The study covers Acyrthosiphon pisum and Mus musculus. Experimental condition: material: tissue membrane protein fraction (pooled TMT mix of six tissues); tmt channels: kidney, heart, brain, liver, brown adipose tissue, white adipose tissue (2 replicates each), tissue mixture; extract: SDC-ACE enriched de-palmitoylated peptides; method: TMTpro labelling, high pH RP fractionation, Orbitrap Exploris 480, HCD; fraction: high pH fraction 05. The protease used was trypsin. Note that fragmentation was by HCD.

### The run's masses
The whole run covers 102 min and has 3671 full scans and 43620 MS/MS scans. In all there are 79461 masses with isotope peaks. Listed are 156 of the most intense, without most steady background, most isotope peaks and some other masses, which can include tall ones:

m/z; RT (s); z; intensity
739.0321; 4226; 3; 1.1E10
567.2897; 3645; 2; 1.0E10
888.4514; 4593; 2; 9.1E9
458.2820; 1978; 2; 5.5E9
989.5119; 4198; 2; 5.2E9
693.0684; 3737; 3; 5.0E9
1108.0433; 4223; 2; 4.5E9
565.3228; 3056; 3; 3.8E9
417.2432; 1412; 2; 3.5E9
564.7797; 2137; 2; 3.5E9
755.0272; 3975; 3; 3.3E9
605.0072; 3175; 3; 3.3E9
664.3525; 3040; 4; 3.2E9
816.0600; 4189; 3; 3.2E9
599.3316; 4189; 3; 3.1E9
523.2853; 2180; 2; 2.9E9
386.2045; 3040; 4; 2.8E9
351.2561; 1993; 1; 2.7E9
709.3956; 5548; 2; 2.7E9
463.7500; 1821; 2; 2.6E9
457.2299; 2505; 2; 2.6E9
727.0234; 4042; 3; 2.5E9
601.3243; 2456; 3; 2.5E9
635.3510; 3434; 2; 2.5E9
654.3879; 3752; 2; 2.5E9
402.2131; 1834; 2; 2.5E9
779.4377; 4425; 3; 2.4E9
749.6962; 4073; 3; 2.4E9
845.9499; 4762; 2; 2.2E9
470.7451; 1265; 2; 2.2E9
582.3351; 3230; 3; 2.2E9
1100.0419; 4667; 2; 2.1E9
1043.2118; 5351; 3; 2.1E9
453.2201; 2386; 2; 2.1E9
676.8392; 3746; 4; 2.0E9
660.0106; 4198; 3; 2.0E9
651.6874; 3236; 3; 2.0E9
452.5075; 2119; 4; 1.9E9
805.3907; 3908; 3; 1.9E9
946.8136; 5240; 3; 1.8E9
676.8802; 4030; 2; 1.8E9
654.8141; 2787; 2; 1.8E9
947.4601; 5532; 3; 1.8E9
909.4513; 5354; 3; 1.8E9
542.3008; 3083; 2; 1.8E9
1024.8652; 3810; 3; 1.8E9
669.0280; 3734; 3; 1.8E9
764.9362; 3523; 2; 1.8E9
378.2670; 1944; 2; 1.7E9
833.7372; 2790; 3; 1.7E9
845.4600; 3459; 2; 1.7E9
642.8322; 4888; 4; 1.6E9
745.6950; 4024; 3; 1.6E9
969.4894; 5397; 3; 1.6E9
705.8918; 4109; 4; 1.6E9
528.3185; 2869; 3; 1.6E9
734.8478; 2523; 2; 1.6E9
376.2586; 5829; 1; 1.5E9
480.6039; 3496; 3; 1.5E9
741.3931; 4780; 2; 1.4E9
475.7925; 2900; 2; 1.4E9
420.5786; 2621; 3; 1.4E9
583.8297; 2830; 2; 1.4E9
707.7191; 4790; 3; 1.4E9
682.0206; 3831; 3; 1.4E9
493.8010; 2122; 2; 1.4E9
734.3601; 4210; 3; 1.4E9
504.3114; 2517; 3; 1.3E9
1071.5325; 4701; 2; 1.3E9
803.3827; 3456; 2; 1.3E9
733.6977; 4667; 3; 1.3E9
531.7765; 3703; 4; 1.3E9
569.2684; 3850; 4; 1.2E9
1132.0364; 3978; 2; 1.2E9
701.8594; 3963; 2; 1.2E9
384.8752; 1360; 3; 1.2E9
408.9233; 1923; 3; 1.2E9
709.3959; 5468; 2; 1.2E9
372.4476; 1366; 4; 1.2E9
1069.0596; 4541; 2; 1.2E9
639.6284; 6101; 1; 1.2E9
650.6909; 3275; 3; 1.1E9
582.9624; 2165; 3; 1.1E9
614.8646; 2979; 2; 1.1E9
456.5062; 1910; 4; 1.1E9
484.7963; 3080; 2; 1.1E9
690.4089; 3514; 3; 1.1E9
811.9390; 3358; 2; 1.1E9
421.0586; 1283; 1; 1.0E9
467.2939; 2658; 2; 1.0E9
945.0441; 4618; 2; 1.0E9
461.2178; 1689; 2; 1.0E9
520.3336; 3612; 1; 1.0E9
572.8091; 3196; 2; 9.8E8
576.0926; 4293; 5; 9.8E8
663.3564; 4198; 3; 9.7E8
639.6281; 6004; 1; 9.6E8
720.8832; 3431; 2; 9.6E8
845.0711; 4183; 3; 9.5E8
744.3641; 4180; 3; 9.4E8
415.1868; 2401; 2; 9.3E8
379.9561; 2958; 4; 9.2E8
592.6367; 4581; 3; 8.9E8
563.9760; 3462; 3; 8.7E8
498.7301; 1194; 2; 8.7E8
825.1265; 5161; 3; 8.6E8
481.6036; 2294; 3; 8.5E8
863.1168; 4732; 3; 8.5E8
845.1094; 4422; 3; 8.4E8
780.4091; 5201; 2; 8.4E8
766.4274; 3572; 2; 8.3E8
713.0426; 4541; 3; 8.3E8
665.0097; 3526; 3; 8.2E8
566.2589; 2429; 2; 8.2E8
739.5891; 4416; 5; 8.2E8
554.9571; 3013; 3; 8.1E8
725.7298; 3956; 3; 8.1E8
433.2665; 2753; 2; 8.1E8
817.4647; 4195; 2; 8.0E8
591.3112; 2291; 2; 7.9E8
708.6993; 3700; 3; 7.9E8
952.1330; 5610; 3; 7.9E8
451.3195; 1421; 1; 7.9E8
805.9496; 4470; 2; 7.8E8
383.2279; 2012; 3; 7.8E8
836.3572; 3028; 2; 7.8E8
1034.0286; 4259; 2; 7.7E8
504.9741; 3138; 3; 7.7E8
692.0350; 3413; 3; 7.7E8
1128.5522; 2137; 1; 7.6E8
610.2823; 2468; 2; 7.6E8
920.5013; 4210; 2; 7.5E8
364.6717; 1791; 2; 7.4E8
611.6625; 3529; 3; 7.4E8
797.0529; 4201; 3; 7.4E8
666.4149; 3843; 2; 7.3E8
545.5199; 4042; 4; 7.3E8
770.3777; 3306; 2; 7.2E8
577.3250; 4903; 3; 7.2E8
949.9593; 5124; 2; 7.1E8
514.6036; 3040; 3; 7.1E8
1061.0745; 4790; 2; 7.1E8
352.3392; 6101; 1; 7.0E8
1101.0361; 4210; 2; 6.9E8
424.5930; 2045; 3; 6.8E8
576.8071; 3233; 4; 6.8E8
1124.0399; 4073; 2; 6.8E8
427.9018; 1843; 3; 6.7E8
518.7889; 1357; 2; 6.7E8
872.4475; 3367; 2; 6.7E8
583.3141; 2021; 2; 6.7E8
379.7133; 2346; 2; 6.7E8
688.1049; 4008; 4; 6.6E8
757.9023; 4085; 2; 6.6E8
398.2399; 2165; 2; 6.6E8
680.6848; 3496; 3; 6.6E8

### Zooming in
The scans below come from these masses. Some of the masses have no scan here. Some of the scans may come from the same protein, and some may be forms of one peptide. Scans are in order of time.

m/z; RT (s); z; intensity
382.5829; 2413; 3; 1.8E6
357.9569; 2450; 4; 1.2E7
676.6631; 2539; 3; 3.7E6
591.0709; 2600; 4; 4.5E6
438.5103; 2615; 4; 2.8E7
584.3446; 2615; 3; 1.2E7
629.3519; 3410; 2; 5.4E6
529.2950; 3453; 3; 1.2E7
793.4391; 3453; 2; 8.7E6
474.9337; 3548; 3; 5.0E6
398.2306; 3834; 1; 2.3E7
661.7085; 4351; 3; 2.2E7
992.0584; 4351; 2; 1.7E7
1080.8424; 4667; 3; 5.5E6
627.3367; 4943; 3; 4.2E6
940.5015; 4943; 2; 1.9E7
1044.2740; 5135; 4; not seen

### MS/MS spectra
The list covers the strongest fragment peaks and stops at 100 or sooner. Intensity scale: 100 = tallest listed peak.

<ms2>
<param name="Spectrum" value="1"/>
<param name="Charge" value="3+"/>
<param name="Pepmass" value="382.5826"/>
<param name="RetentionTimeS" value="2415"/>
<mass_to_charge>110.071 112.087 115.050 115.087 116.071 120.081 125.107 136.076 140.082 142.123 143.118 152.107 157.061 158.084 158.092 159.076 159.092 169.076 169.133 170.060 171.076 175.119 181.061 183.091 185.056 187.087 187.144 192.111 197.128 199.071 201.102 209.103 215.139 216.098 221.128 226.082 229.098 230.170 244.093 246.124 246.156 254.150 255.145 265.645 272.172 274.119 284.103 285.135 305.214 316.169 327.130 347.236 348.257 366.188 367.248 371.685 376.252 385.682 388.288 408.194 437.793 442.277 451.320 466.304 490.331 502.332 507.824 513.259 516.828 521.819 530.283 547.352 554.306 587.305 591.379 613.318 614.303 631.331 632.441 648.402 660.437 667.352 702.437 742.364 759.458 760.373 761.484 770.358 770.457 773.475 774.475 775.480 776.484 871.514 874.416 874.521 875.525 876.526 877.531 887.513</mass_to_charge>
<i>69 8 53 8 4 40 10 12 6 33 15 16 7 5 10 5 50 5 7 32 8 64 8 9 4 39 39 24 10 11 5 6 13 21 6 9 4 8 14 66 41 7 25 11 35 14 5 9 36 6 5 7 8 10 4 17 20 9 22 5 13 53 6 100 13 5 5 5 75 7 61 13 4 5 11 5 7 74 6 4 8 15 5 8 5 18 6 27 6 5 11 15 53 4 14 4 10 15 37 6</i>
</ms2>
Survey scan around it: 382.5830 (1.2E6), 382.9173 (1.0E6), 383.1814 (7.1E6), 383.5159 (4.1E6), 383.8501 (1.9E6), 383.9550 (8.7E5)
Fragment matches:
112.087 Imm-R-NH3
158.092 y1-NH3
175.119 y1
187.144 a2
197.128 b2-H2O
215.139 b2
254.150 b3-H2O
255.145 y2-NH3
272.172 y2
305.214 whole tag
367.248 y3-H2O
442.277 y4
466.304 y6++
507.824 y7-H2O++
516.828 y7++
547.352 internal GK(tmtpro)G
591.379 internal TGK(tmtpro)
648.402 internal TGK(tmtpro)G
660.437 internal GK(tmtpro)GI
761.484 b5
Peptide: LTGK(tmtpro)GIPR, probability 0.99
Protein: DnaJ homolog subfamily A member 3, mitochondrial (Dnaja3, Q99M87)

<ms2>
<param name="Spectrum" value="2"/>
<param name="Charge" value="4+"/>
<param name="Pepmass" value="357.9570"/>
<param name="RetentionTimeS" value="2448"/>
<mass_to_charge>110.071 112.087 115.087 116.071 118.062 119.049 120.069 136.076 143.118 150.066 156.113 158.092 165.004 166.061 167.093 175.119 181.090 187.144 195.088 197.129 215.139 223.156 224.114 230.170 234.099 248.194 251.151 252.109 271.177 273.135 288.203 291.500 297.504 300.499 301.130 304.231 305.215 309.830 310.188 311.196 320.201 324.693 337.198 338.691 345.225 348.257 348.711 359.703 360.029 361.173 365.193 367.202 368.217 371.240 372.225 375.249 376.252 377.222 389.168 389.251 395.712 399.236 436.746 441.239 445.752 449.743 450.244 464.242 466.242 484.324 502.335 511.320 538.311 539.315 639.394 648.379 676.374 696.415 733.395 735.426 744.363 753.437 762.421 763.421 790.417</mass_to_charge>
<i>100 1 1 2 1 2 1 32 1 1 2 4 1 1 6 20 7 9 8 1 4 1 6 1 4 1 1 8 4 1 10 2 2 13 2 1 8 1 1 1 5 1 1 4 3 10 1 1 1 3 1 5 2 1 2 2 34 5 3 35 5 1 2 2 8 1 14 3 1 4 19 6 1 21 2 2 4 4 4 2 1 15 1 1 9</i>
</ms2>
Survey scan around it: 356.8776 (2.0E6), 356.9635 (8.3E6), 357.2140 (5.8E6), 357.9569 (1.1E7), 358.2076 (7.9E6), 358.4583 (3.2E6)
Fragment matches:
110.071 Imm-H
112.087 Imm-R-NH3
136.076 Imm-Y
158.092 y1-NH3
167.093 internal HG-CO
175.119 y1
187.144 internal LT-CO
195.088 internal HG
197.129 internal LT-H2O
215.139 internal LT
223.156 internal HL-CO
251.151 internal HL
252.109 internal HGG
271.177 y2-NH3
273.135 internal YH-CO
288.203 y2
297.504 y8+++
301.130 internal YH
305.215 whole tag
309.830 b6+++
311.196 y5-H2O++
320.201 y5++
338.691 b3++
348.257 a1
348.711 y6++
365.193 internal GGHL
367.202 b4++
368.217 y7-H2O++
371.240 y3-H2O
372.225 y3-NH3
376.252 b1
377.222 y7++
389.168 internal HGGH
389.251 y3
395.712 b5++
436.746 y8-H2O++
445.752 y8++
464.242 b6++
484.324 y4-H2O
502.335 y4
511.320 a2
539.315 b2
639.394 y5
648.379 a3
676.374 b3
696.415 y6
733.395 b4
735.426 y7-H2O
753.437 y7
762.421 a5
790.417 b5
Peptide: (tmtpro)-AYHGGHLTIR, probability 0.99
Protein: Small ribosomal subunit protein bS16m (Mrps16, Q9CPX7)

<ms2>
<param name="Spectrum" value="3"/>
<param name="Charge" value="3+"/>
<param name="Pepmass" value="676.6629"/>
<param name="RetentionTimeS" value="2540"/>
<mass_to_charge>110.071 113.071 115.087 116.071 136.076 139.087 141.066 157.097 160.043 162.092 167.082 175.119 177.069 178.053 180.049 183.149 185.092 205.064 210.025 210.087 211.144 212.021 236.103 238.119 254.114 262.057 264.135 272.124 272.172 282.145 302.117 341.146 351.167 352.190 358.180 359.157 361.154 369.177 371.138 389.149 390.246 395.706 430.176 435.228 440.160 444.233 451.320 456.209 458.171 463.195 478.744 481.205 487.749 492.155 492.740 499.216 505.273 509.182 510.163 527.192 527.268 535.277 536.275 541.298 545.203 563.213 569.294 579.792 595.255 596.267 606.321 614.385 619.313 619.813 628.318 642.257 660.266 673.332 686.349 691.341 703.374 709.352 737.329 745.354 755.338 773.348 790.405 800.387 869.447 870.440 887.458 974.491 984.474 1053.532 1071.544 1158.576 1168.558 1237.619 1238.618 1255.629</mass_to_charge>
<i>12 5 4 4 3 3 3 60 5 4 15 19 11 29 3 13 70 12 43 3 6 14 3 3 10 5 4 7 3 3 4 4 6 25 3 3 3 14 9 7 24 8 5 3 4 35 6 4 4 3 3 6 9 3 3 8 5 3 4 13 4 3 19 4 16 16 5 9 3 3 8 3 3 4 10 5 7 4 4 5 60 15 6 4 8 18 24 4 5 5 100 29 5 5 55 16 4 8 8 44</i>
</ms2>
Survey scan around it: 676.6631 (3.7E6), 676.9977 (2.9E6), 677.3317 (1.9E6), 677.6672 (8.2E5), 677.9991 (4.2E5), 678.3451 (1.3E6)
Fragment matches: no ion series assigned
Peptide: no peptide assigned

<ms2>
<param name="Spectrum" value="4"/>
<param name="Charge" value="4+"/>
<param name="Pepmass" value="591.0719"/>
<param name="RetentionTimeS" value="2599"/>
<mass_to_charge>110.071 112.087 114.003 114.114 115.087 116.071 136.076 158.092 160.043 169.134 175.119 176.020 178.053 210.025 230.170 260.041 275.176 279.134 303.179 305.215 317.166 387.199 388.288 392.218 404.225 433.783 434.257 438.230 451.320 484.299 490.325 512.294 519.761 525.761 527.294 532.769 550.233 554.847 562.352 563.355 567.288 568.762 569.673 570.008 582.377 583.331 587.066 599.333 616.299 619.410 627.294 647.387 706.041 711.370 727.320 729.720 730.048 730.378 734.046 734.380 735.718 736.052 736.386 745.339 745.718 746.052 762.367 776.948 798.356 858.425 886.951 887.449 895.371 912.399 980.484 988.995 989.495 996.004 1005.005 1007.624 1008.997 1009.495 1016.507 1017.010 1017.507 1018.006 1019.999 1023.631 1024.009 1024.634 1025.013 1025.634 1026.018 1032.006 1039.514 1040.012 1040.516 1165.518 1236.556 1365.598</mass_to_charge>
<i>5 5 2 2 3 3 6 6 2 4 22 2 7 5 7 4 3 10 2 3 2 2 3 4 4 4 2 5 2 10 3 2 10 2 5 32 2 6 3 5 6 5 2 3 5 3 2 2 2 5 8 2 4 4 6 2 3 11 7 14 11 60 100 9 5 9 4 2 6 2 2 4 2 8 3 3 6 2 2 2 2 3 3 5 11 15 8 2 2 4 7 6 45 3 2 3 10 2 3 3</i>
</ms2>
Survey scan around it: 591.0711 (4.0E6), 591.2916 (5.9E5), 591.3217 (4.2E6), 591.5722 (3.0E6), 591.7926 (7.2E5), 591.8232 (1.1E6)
Fragment matches:
112.087 Imm-R-NH3
136.076 Imm-Y
158.092 y1-NH3
175.119 y1
303.179 y3
305.215 whole tag
387.199 y4-NH3
404.225 y4
433.783 b2++
434.257 b1
490.325 b3++
554.847 b4++
567.288 y5
627.294 y11++
647.387 b6++
706.041 b13+++
727.320 y6
729.720 b14+++
730.048 b14+++ M+1
798.356 y7
895.371 y8-NH3
912.399 y8
1165.518 y10-NH3
1236.556 y11-NH3
1365.598 y12-NH3
Peptide: (tmtpro)-EK(tmtpro)IEANRNAC(cam)YTGAR, probability 0.99
Protein: Plexin-B2 (Plxnb2, B2RXS4)

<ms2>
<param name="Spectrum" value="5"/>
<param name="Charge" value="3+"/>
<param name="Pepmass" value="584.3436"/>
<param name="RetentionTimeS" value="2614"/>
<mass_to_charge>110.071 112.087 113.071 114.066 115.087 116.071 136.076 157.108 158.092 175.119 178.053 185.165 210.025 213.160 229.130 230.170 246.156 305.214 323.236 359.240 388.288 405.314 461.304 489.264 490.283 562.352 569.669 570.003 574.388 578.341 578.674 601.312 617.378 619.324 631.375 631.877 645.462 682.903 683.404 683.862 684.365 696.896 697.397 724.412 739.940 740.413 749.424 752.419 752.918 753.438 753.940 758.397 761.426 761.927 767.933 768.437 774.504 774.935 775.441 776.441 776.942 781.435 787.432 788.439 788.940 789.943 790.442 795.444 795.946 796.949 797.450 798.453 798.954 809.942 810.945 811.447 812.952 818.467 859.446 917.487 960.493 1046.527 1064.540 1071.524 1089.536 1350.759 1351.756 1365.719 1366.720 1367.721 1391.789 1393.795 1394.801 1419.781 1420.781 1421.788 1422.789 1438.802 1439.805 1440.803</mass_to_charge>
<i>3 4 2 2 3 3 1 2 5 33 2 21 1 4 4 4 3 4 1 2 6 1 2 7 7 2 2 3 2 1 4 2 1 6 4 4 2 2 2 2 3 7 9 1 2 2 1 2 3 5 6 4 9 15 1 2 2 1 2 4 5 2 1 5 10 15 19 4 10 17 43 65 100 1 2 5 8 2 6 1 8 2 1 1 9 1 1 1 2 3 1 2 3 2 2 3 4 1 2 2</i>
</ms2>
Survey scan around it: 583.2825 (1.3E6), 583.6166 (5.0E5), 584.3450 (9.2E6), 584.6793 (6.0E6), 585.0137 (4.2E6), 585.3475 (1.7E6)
Fragment matches:
112.087 Imm-R-NH3
157.108 y1-H2O
158.092 y1-NH3
175.119 y1
185.165 a2
213.160 b2
229.130 y2-NH3
246.156 y2
305.214 whole tag
323.236 b3++
359.240 y3
489.264 y8++
490.283 y4
578.341 precursor-H2O+++
578.674 precursor-NH3+++
601.312 y5-H2O
619.324 y5
631.375 b8++
631.877 b8++ M+1
645.462 b3
696.896 b9++
697.397 b9++ M+1
753.438 b10++
753.940 b10++ M+1
758.397 y6-NH3
761.426 y10-NH3++
761.927 y10-NH3++ M+1
774.504 b4
859.446 y7-NH3
960.493 y8-NH3
1089.536 y9-NH3
Peptide: VIK(tmtpro)ETTREMIAR, probability 0.99
Protein: Mitochondrial carrier homolog 2 (Mtch2, Q791V5)

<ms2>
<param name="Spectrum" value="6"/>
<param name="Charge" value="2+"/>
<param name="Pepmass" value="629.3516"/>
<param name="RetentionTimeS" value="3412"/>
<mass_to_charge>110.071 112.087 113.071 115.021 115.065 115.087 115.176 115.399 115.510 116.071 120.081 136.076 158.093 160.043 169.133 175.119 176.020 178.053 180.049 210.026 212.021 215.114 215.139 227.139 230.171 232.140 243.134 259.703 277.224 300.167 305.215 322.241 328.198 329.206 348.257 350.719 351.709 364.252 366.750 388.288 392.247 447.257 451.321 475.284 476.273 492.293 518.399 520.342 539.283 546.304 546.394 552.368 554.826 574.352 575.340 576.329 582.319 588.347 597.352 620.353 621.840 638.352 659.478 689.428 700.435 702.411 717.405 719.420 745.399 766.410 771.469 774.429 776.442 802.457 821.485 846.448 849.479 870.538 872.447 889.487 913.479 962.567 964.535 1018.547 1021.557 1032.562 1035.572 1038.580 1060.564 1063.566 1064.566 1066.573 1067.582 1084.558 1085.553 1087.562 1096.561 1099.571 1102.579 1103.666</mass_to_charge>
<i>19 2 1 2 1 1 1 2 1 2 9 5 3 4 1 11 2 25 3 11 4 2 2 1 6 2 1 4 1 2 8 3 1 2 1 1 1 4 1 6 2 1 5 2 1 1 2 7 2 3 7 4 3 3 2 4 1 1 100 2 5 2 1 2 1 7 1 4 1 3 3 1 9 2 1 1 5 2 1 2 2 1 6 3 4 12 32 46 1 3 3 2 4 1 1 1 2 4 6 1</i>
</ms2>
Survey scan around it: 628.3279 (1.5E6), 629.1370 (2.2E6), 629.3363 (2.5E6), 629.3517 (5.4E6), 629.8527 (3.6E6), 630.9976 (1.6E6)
Fragment matches:
112.087 Imm-R-NH3
120.081 Imm-F
158.093 y1-NH3
175.119 y1
215.114 y2-NH3
232.140 y2
305.215 whole tag
328.198 y3-NH3
364.252 a1
392.247 b1
475.284 b2-CH4SO
492.293 y4
539.283 b2
574.352 b3-CH4SO
597.352 precursor-CH4SO++
620.353 y5
638.352 b3
702.411 b4-CH4SO
719.420 y6
766.410 b4
802.457 y7-CH4SO
849.479 b5-CH4SO
913.479 b5
962.567 b6-CH4SO
Peptide: (tmtpro)-SM(ox)VQFIGR, probability 0.90
Protein: Mitochondrial carrier homolog 2 (Mtch2, Q791V5)

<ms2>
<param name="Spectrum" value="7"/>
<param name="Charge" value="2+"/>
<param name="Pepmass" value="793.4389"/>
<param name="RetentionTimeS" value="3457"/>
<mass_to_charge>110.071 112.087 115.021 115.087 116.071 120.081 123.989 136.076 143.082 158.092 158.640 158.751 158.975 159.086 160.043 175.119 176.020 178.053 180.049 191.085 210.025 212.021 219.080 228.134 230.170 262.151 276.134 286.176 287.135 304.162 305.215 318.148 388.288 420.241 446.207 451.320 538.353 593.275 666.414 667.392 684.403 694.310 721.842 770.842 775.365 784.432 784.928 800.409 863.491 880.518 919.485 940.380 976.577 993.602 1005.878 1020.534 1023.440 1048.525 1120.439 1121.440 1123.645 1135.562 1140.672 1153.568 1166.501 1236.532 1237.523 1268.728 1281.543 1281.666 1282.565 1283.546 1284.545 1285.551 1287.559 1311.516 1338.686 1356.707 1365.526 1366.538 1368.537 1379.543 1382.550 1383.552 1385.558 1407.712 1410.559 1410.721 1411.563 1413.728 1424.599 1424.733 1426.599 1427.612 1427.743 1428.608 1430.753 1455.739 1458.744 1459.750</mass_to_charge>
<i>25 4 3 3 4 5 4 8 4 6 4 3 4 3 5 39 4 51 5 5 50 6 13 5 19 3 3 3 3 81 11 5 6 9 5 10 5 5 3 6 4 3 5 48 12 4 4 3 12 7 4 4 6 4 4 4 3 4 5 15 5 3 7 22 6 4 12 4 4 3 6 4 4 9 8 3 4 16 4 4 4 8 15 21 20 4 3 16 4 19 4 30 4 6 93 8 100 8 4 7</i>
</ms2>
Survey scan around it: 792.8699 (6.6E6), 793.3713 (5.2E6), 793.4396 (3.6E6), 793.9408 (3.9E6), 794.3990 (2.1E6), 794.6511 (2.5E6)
Fragment matches:
112.087 Imm-R-NH3
120.081 Imm-F
191.085 a2
219.080 b2
305.215 whole tag
318.148 b3
446.207 b4
451.320 y1
538.353 y2
593.275 b5
667.392 y3
684.403 y9++
784.432 precursor-H2O++
784.928 precursor-NH3++
863.491 y5-NH3
880.518 y5
919.485 b8
976.577 y6-NH3
993.602 y6
1020.534 a9
1048.525 b9
1123.645 y7-NH3
1135.562 b10
1140.672 y7
1268.728 y8
Peptide: SMVQFIGRESK(tmtpro), probability 0.90
Protein: Mitochondrial carrier homolog 2 (Mtch2, Q791V5)

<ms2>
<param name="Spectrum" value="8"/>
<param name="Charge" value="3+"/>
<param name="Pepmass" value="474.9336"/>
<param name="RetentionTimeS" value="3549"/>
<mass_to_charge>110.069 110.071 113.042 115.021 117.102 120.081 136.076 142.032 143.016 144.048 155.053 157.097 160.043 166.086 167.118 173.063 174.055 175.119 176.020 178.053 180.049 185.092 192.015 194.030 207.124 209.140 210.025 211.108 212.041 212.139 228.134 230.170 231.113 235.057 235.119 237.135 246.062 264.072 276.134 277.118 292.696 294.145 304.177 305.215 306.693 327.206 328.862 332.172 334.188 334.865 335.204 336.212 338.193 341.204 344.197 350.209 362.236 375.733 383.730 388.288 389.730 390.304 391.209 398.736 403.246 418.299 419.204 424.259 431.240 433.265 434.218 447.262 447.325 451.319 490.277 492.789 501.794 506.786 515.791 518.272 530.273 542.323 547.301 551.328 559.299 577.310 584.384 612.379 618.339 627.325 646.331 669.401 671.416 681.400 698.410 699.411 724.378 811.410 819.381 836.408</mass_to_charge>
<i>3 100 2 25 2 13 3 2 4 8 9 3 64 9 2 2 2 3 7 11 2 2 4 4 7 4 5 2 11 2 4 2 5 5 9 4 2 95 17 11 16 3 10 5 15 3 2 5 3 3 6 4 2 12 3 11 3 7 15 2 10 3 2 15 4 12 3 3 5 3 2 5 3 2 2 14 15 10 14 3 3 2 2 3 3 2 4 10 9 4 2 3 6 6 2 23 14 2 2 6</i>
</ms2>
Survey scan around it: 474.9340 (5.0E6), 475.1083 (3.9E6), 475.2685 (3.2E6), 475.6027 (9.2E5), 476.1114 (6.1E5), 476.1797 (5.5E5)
Fragment matches:
110.071 Imm-H
120.081 Imm-F
166.086 y1
276.134 y2-H2O
277.118 y2-NH3
294.145 y2
305.215 whole tag
306.693 b3++
332.172 internal PPH
334.188 internal PHV
341.204 b4-H2O++
350.209 b4++
389.730 b5-H2O++
390.304 a1
398.736 b5++
418.299 b1
419.204 internal HSPP
431.240 internal PPHV
447.262 b6++
447.325 a2
506.786 b7-H2O++
515.791 b7++
530.273 y4
559.299 internal PPHVQ
584.384 a3
612.379 b3
627.325 y5
671.416 a4
681.400 b4-H2O
699.411 b4
724.378 y6
811.410 y7
Peptide: (tmtpro)-LGHSPPHVQF, probability 0.99
Protein: Plexin-B2 (Plxnb2, B2RXS4)

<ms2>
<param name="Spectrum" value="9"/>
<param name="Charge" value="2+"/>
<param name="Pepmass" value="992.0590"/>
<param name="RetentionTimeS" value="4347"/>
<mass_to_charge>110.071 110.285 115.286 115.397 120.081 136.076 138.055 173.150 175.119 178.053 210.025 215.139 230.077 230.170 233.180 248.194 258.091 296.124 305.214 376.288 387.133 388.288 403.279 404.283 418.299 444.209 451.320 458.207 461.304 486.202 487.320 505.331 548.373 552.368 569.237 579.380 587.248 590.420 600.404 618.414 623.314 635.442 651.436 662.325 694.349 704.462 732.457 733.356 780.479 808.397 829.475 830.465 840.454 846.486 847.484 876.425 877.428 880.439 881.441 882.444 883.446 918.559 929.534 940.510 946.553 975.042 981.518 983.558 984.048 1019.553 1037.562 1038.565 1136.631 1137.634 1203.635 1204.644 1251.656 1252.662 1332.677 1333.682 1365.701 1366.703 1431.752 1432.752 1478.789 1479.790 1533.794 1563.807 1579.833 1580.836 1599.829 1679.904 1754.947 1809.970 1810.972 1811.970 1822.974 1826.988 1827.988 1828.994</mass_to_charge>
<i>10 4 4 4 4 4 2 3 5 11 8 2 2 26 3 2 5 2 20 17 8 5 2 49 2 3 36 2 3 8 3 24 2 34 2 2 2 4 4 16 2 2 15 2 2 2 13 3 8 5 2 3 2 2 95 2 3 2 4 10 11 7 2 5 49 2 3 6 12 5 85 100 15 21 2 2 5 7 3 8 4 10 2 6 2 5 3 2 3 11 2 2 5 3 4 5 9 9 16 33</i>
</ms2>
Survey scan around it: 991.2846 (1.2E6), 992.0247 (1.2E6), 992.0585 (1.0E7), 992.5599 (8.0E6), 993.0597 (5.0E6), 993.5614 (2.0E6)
Fragment matches:
215.139 internal TL
230.077 internal ND
258.091 internal PC(cam)
305.214 whole tag
376.288 a1
387.133 internal PC(cam)E
404.283 b1
444.209 internal TLND
451.320 y1
486.202 internal VPC(cam)E
487.320 b2-H2O
505.331 b2
552.368 y2
587.248 internal PC(cam)EVT
590.420 a3
600.404 b3-H2O
618.414 b3
651.436 y3
704.462 a4
732.457 b4
780.479 y4
829.475 b5-H2O
830.465 b5-NH3
847.484 b5
918.559 a6
929.534 b6-NH3
940.510 y5
946.553 b6
1019.553 y6-H2O
1037.562 y6
1038.565 y6 M+1
1136.631 y7
1137.634 y7 M+1
1203.635 b8
1204.644 b8 M+1
1251.656 y8
1332.677 b9
1365.701 y9
1431.752 b10
1478.789 y10
1579.833 y11
Peptide: (tmtpro)-VTLNDVPC(cam)EVTK(tmtpro), probability 0.99
Protein: Plexin-B2 (Plxnb2, B2RXS4)

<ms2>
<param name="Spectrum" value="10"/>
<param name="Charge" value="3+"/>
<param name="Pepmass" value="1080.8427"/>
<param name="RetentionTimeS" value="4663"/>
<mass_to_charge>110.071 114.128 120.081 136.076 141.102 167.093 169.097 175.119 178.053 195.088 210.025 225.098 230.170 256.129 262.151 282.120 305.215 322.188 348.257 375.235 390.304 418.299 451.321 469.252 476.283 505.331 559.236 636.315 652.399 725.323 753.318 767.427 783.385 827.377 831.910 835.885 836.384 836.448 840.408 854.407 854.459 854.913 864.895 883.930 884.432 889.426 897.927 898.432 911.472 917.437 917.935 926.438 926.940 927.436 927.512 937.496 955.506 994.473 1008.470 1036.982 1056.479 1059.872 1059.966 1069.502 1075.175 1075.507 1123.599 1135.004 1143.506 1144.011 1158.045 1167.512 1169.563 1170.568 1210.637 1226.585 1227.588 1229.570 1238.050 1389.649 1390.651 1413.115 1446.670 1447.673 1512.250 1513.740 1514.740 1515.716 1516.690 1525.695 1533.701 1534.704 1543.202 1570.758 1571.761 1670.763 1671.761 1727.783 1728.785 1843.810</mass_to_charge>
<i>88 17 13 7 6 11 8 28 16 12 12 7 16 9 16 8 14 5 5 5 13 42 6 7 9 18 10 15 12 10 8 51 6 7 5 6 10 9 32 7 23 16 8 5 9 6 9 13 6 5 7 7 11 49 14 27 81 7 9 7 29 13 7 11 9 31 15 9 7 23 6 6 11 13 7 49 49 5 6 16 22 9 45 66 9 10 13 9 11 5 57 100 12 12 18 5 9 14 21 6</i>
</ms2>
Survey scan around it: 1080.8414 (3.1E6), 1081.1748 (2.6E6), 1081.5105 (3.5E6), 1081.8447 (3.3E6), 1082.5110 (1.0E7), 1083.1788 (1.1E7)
Fragment matches:
110.071 Imm-H
120.081 Imm-F
136.076 Imm-Y
141.102 internal PA-CO
167.093 internal GH-CO
169.097 internal PA
175.119 y1
195.088 internal GH
225.098 internal HS
256.129 internal PAS
262.151 y2
282.120 internal GHS
305.215 whole tag
375.235 y3
390.304 a1
418.299 b1
476.283 y4
505.331 b2
559.236 internal PASSTD
636.315 y5
652.399 b3
767.427 b4
783.385 y6
827.377 y15-NH3++
835.885 y15++
836.384 y15++ M+1
836.448 b5-H2O
840.408 y7
854.407 b14++
854.459 b5
897.927 b15++
898.432 b15++ M+1
917.437 b16-H2O++
917.935 b16-H2O++ M+1
926.438 b16++
926.940 b16++ M+1
927.436 y8
927.512 a6
937.496 b6-H2O
955.506 b6
1056.479 y9
1075.175 precursor-NH3+++
1075.507 precursor-NH3+++ M+1
1123.599 b8
1135.004 y22-NH3++
1143.506 y22++
1169.563 y10
1170.568 y10 M+1
1210.637 b9
1226.585 y11
1227.588 y11 M+1
1229.570 b22++
1389.649 y12
1390.651 y12 M+1
1446.670 y13
1447.673 y13 M+1
1513.740 b12
1514.740 b12 M+1
1533.701 y14
1534.704 y14 M+1
1570.758 b13
1571.761 b13 M+1
1670.763 y15
1671.761 y15 M+1
1727.783 y16
1728.785 y16 M+1
Peptide: (tmtpro)-LSFDSTPASSTDGHSGYGLESGFC(cam)TISR, probability 0.99
Protein: Cdc42 effector protein 1 (Cdc42ep1, Q91W92)

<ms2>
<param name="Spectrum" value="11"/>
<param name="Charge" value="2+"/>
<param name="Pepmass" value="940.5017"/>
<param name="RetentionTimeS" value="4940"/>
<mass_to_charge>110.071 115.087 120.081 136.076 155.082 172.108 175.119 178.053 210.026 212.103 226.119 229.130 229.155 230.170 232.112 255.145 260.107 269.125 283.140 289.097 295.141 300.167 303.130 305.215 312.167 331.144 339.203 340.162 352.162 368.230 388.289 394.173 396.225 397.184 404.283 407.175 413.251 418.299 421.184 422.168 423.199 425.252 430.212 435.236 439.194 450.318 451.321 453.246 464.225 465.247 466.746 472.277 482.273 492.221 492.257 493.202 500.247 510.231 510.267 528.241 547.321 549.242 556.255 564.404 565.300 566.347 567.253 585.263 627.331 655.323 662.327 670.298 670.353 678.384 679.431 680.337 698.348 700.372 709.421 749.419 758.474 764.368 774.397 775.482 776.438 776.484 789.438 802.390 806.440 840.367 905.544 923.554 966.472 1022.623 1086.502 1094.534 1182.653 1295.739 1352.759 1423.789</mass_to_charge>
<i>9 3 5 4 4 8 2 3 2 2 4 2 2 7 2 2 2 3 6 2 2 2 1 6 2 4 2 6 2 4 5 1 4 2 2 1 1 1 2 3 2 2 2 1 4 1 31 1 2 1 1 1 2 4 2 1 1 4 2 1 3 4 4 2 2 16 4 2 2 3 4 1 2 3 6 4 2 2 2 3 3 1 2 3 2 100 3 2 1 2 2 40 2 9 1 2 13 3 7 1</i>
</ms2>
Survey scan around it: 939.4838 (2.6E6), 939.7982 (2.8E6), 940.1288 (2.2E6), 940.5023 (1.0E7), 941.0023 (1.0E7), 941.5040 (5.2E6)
Fragment matches:
120.081 Imm-F
155.082 internal GP
212.103 internal GGP
226.119 internal PGA
232.112 internal C(cam)V-CO
260.107 internal C(cam)V
269.125 internal GGPG
283.140 internal GPGA
303.130 b4
305.215 whole tag
331.144 internal GLC(cam)
396.225 internal PGAGL
407.175 internal C(cam)VF
430.212 internal GLC(cam)V
439.194 b6-H2O
451.321 y1
500.247 a7
510.231 b7-H2O
528.241 b7
556.255 internal PGAGLC(cam)
566.347 y2
567.253 b8-H2O
585.263 b8
670.353 a9
679.431 y3
680.337 b9-H2O
698.348 b9
758.474 y4-H2O
776.484 y4
789.438 y12++
840.367 b10-H2O
905.544 y5-H2O
923.554 y5
1022.623 y6
1086.502 b12-H2O
1182.653 y7
1295.739 y8
1352.759 y9
1423.789 y10
Peptide: STGGPGAGLC(cam)VFPLDK(tmtpro), probability 0.99
Protein: Plexin-B2 (Plxnb2, B2RXS4)

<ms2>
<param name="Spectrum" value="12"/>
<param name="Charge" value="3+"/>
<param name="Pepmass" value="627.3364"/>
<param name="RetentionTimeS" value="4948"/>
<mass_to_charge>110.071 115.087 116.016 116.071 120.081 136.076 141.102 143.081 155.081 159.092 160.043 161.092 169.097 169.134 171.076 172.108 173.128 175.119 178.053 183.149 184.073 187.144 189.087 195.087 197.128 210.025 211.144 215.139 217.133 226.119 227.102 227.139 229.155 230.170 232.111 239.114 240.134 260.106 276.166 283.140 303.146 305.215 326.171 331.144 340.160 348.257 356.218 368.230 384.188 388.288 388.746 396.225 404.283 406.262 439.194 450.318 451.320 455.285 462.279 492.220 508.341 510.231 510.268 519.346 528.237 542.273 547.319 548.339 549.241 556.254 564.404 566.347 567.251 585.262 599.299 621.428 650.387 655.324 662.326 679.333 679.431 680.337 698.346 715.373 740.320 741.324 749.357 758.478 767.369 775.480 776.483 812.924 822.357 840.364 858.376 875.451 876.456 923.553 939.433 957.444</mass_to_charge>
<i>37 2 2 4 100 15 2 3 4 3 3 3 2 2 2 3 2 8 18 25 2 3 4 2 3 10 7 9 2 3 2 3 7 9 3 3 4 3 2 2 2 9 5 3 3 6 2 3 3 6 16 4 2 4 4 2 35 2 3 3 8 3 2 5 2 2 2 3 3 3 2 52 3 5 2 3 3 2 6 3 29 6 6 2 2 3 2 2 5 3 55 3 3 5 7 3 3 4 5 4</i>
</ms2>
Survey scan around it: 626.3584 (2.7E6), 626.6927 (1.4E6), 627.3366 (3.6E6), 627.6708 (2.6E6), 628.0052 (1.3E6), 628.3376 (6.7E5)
The same neutral mass as scan 11, in a different charge state and at about the same time. The peaks in common include scan 11's b7, b8, b9, y1, y2, y3, y4 and y5.
Fragment matches:
120.081 Imm-F
155.081 internal GP
161.092 a2
171.076 b2-H2O
183.149 internal PL-CO
189.087 b2
211.144 internal PL
226.119 internal PGA
232.111 internal C(cam)V-CO
260.106 internal C(cam)V
283.140 internal GPGA
305.215 whole tag
326.171 internal PLD
331.144 internal GLC(cam)
388.746 y4++
396.225 internal PGAGL
439.194 b6-H2O
451.320 y1
462.279 y5++
510.231 b7-H2O
528.237 b7
548.339 y2-H2O
556.254 internal PGAGLC(cam)
566.347 y2
567.251 b8-H2O
585.262 b8
679.431 y3
680.337 b9-H2O
698.346 b9
758.478 y4-H2O
776.483 y4
840.364 b10-H2O
858.376 b10
923.553 y5
939.433 b11-H2O
957.444 b11
Peptide: STGGPGAGLC(cam)VFPLDK(tmtpro), probability 0.99
Protein: Plexin-B2 (Plxnb2, B2RXS4)

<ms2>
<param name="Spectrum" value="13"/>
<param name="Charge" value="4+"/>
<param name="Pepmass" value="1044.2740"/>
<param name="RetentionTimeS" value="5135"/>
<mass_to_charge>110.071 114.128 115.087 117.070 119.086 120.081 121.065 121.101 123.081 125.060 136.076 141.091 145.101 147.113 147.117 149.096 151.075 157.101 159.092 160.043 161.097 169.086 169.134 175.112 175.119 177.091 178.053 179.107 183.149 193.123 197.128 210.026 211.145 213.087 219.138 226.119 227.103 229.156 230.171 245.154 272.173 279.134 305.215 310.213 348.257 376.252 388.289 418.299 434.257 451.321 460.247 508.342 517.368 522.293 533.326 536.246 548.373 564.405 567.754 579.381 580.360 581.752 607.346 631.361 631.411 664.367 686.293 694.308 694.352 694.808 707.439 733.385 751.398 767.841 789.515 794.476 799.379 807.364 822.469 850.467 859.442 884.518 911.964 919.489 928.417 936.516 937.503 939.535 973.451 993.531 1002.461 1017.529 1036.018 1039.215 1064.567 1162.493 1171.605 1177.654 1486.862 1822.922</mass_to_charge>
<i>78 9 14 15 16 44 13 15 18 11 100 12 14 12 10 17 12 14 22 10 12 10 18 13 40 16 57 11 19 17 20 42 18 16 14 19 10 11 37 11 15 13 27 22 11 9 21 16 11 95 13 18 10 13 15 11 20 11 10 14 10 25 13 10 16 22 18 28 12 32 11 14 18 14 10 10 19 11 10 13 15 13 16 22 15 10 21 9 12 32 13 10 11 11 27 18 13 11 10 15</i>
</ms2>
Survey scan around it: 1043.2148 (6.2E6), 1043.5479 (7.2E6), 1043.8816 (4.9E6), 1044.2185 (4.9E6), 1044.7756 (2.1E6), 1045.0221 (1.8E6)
Fragment matches:
110.071 Imm-H
120.081 Imm-F
305.215 whole tag
310.213 internal PLV
348.257 a1
376.252 b1
451.321 y1
508.342 y2
522.293 internal PDPLV
581.752 b7++
607.346 y8++
694.308 b9++
694.808 b9++ M+1
767.841 b10++
884.518 y5
1002.461 b6
1017.529 y15++
1162.493 b7
1171.605 y18-NH3++
Peptide: (tmtpro)-AHMEDNC(cam)PQFLAPDPLVIPMNHETEVTFQGK(tmtpro), probability 0.90
Protein: Plexin-B2 (Plxnb2, B2RXS4)

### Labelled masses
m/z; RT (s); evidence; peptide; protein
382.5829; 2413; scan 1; LTGK(tmtpro)GIPR; Dnaja3
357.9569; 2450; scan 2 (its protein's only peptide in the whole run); (tmtpro)-AYHGGHLTIR; Mrps16 (rests on one peptide)
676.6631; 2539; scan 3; unassigned; -
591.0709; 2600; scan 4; (tmtpro)-EK(tmtpro)IEANRNAC(cam)YTGAR; Plxnb2
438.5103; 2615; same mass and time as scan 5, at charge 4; VIK(tmtpro)ETTREMIAR; Mtch2
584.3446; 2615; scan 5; VIK(tmtpro)ETTREMIAR; Mtch2
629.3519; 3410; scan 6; (tmtpro)-SM(ox)VQFIGR; Mtch2
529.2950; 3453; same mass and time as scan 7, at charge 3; SMVQFIGRESK(tmtpro); Mtch2
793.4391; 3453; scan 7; SMVQFIGRESK(tmtpro); Mtch2
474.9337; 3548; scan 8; (tmtpro)-LGHSPPHVQF; Plxnb2
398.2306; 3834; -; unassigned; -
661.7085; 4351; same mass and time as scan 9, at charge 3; (tmtpro)-VTLNDVPC(cam)EVTK(tmtpro); Plxnb2
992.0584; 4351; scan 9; (tmtpro)-VTLNDVPC(cam)EVTK(tmtpro); Plxnb2
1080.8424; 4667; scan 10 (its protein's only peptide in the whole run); (tmtpro)-LSFDSTPASSTDGHSGYGLESGFC(cam)TISR; Cdc42ep1 (rests on one peptide)
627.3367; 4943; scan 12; STGGPGAGLC(cam)VFPLDK(tmtpro); Plxnb2
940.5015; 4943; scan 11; STGGPGAGLC(cam)VFPLDK(tmtpro); Plxnb2
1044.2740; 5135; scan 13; (tmtpro)-AHMEDNC(cam)PQFLAPDPLVIPMNHETEVTFQGK(tmtpro); Plxnb2

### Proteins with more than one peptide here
- Scans 4, 8, 9, 11, 12 and 13: 5 peptides of Plexin-B2 (Plxnb2, B2RXS4). These scans cover residues 304-319, 322-336, 662-692, 884-893 and 933-944 of its 1842 residues.
- Scans 5, 6 and 7: 3 peptides of Mitochondrial carrier homolog 2 (Mtch2, Q791V5). These scans cover residues 120-131 and 148-158 of its 303 residues.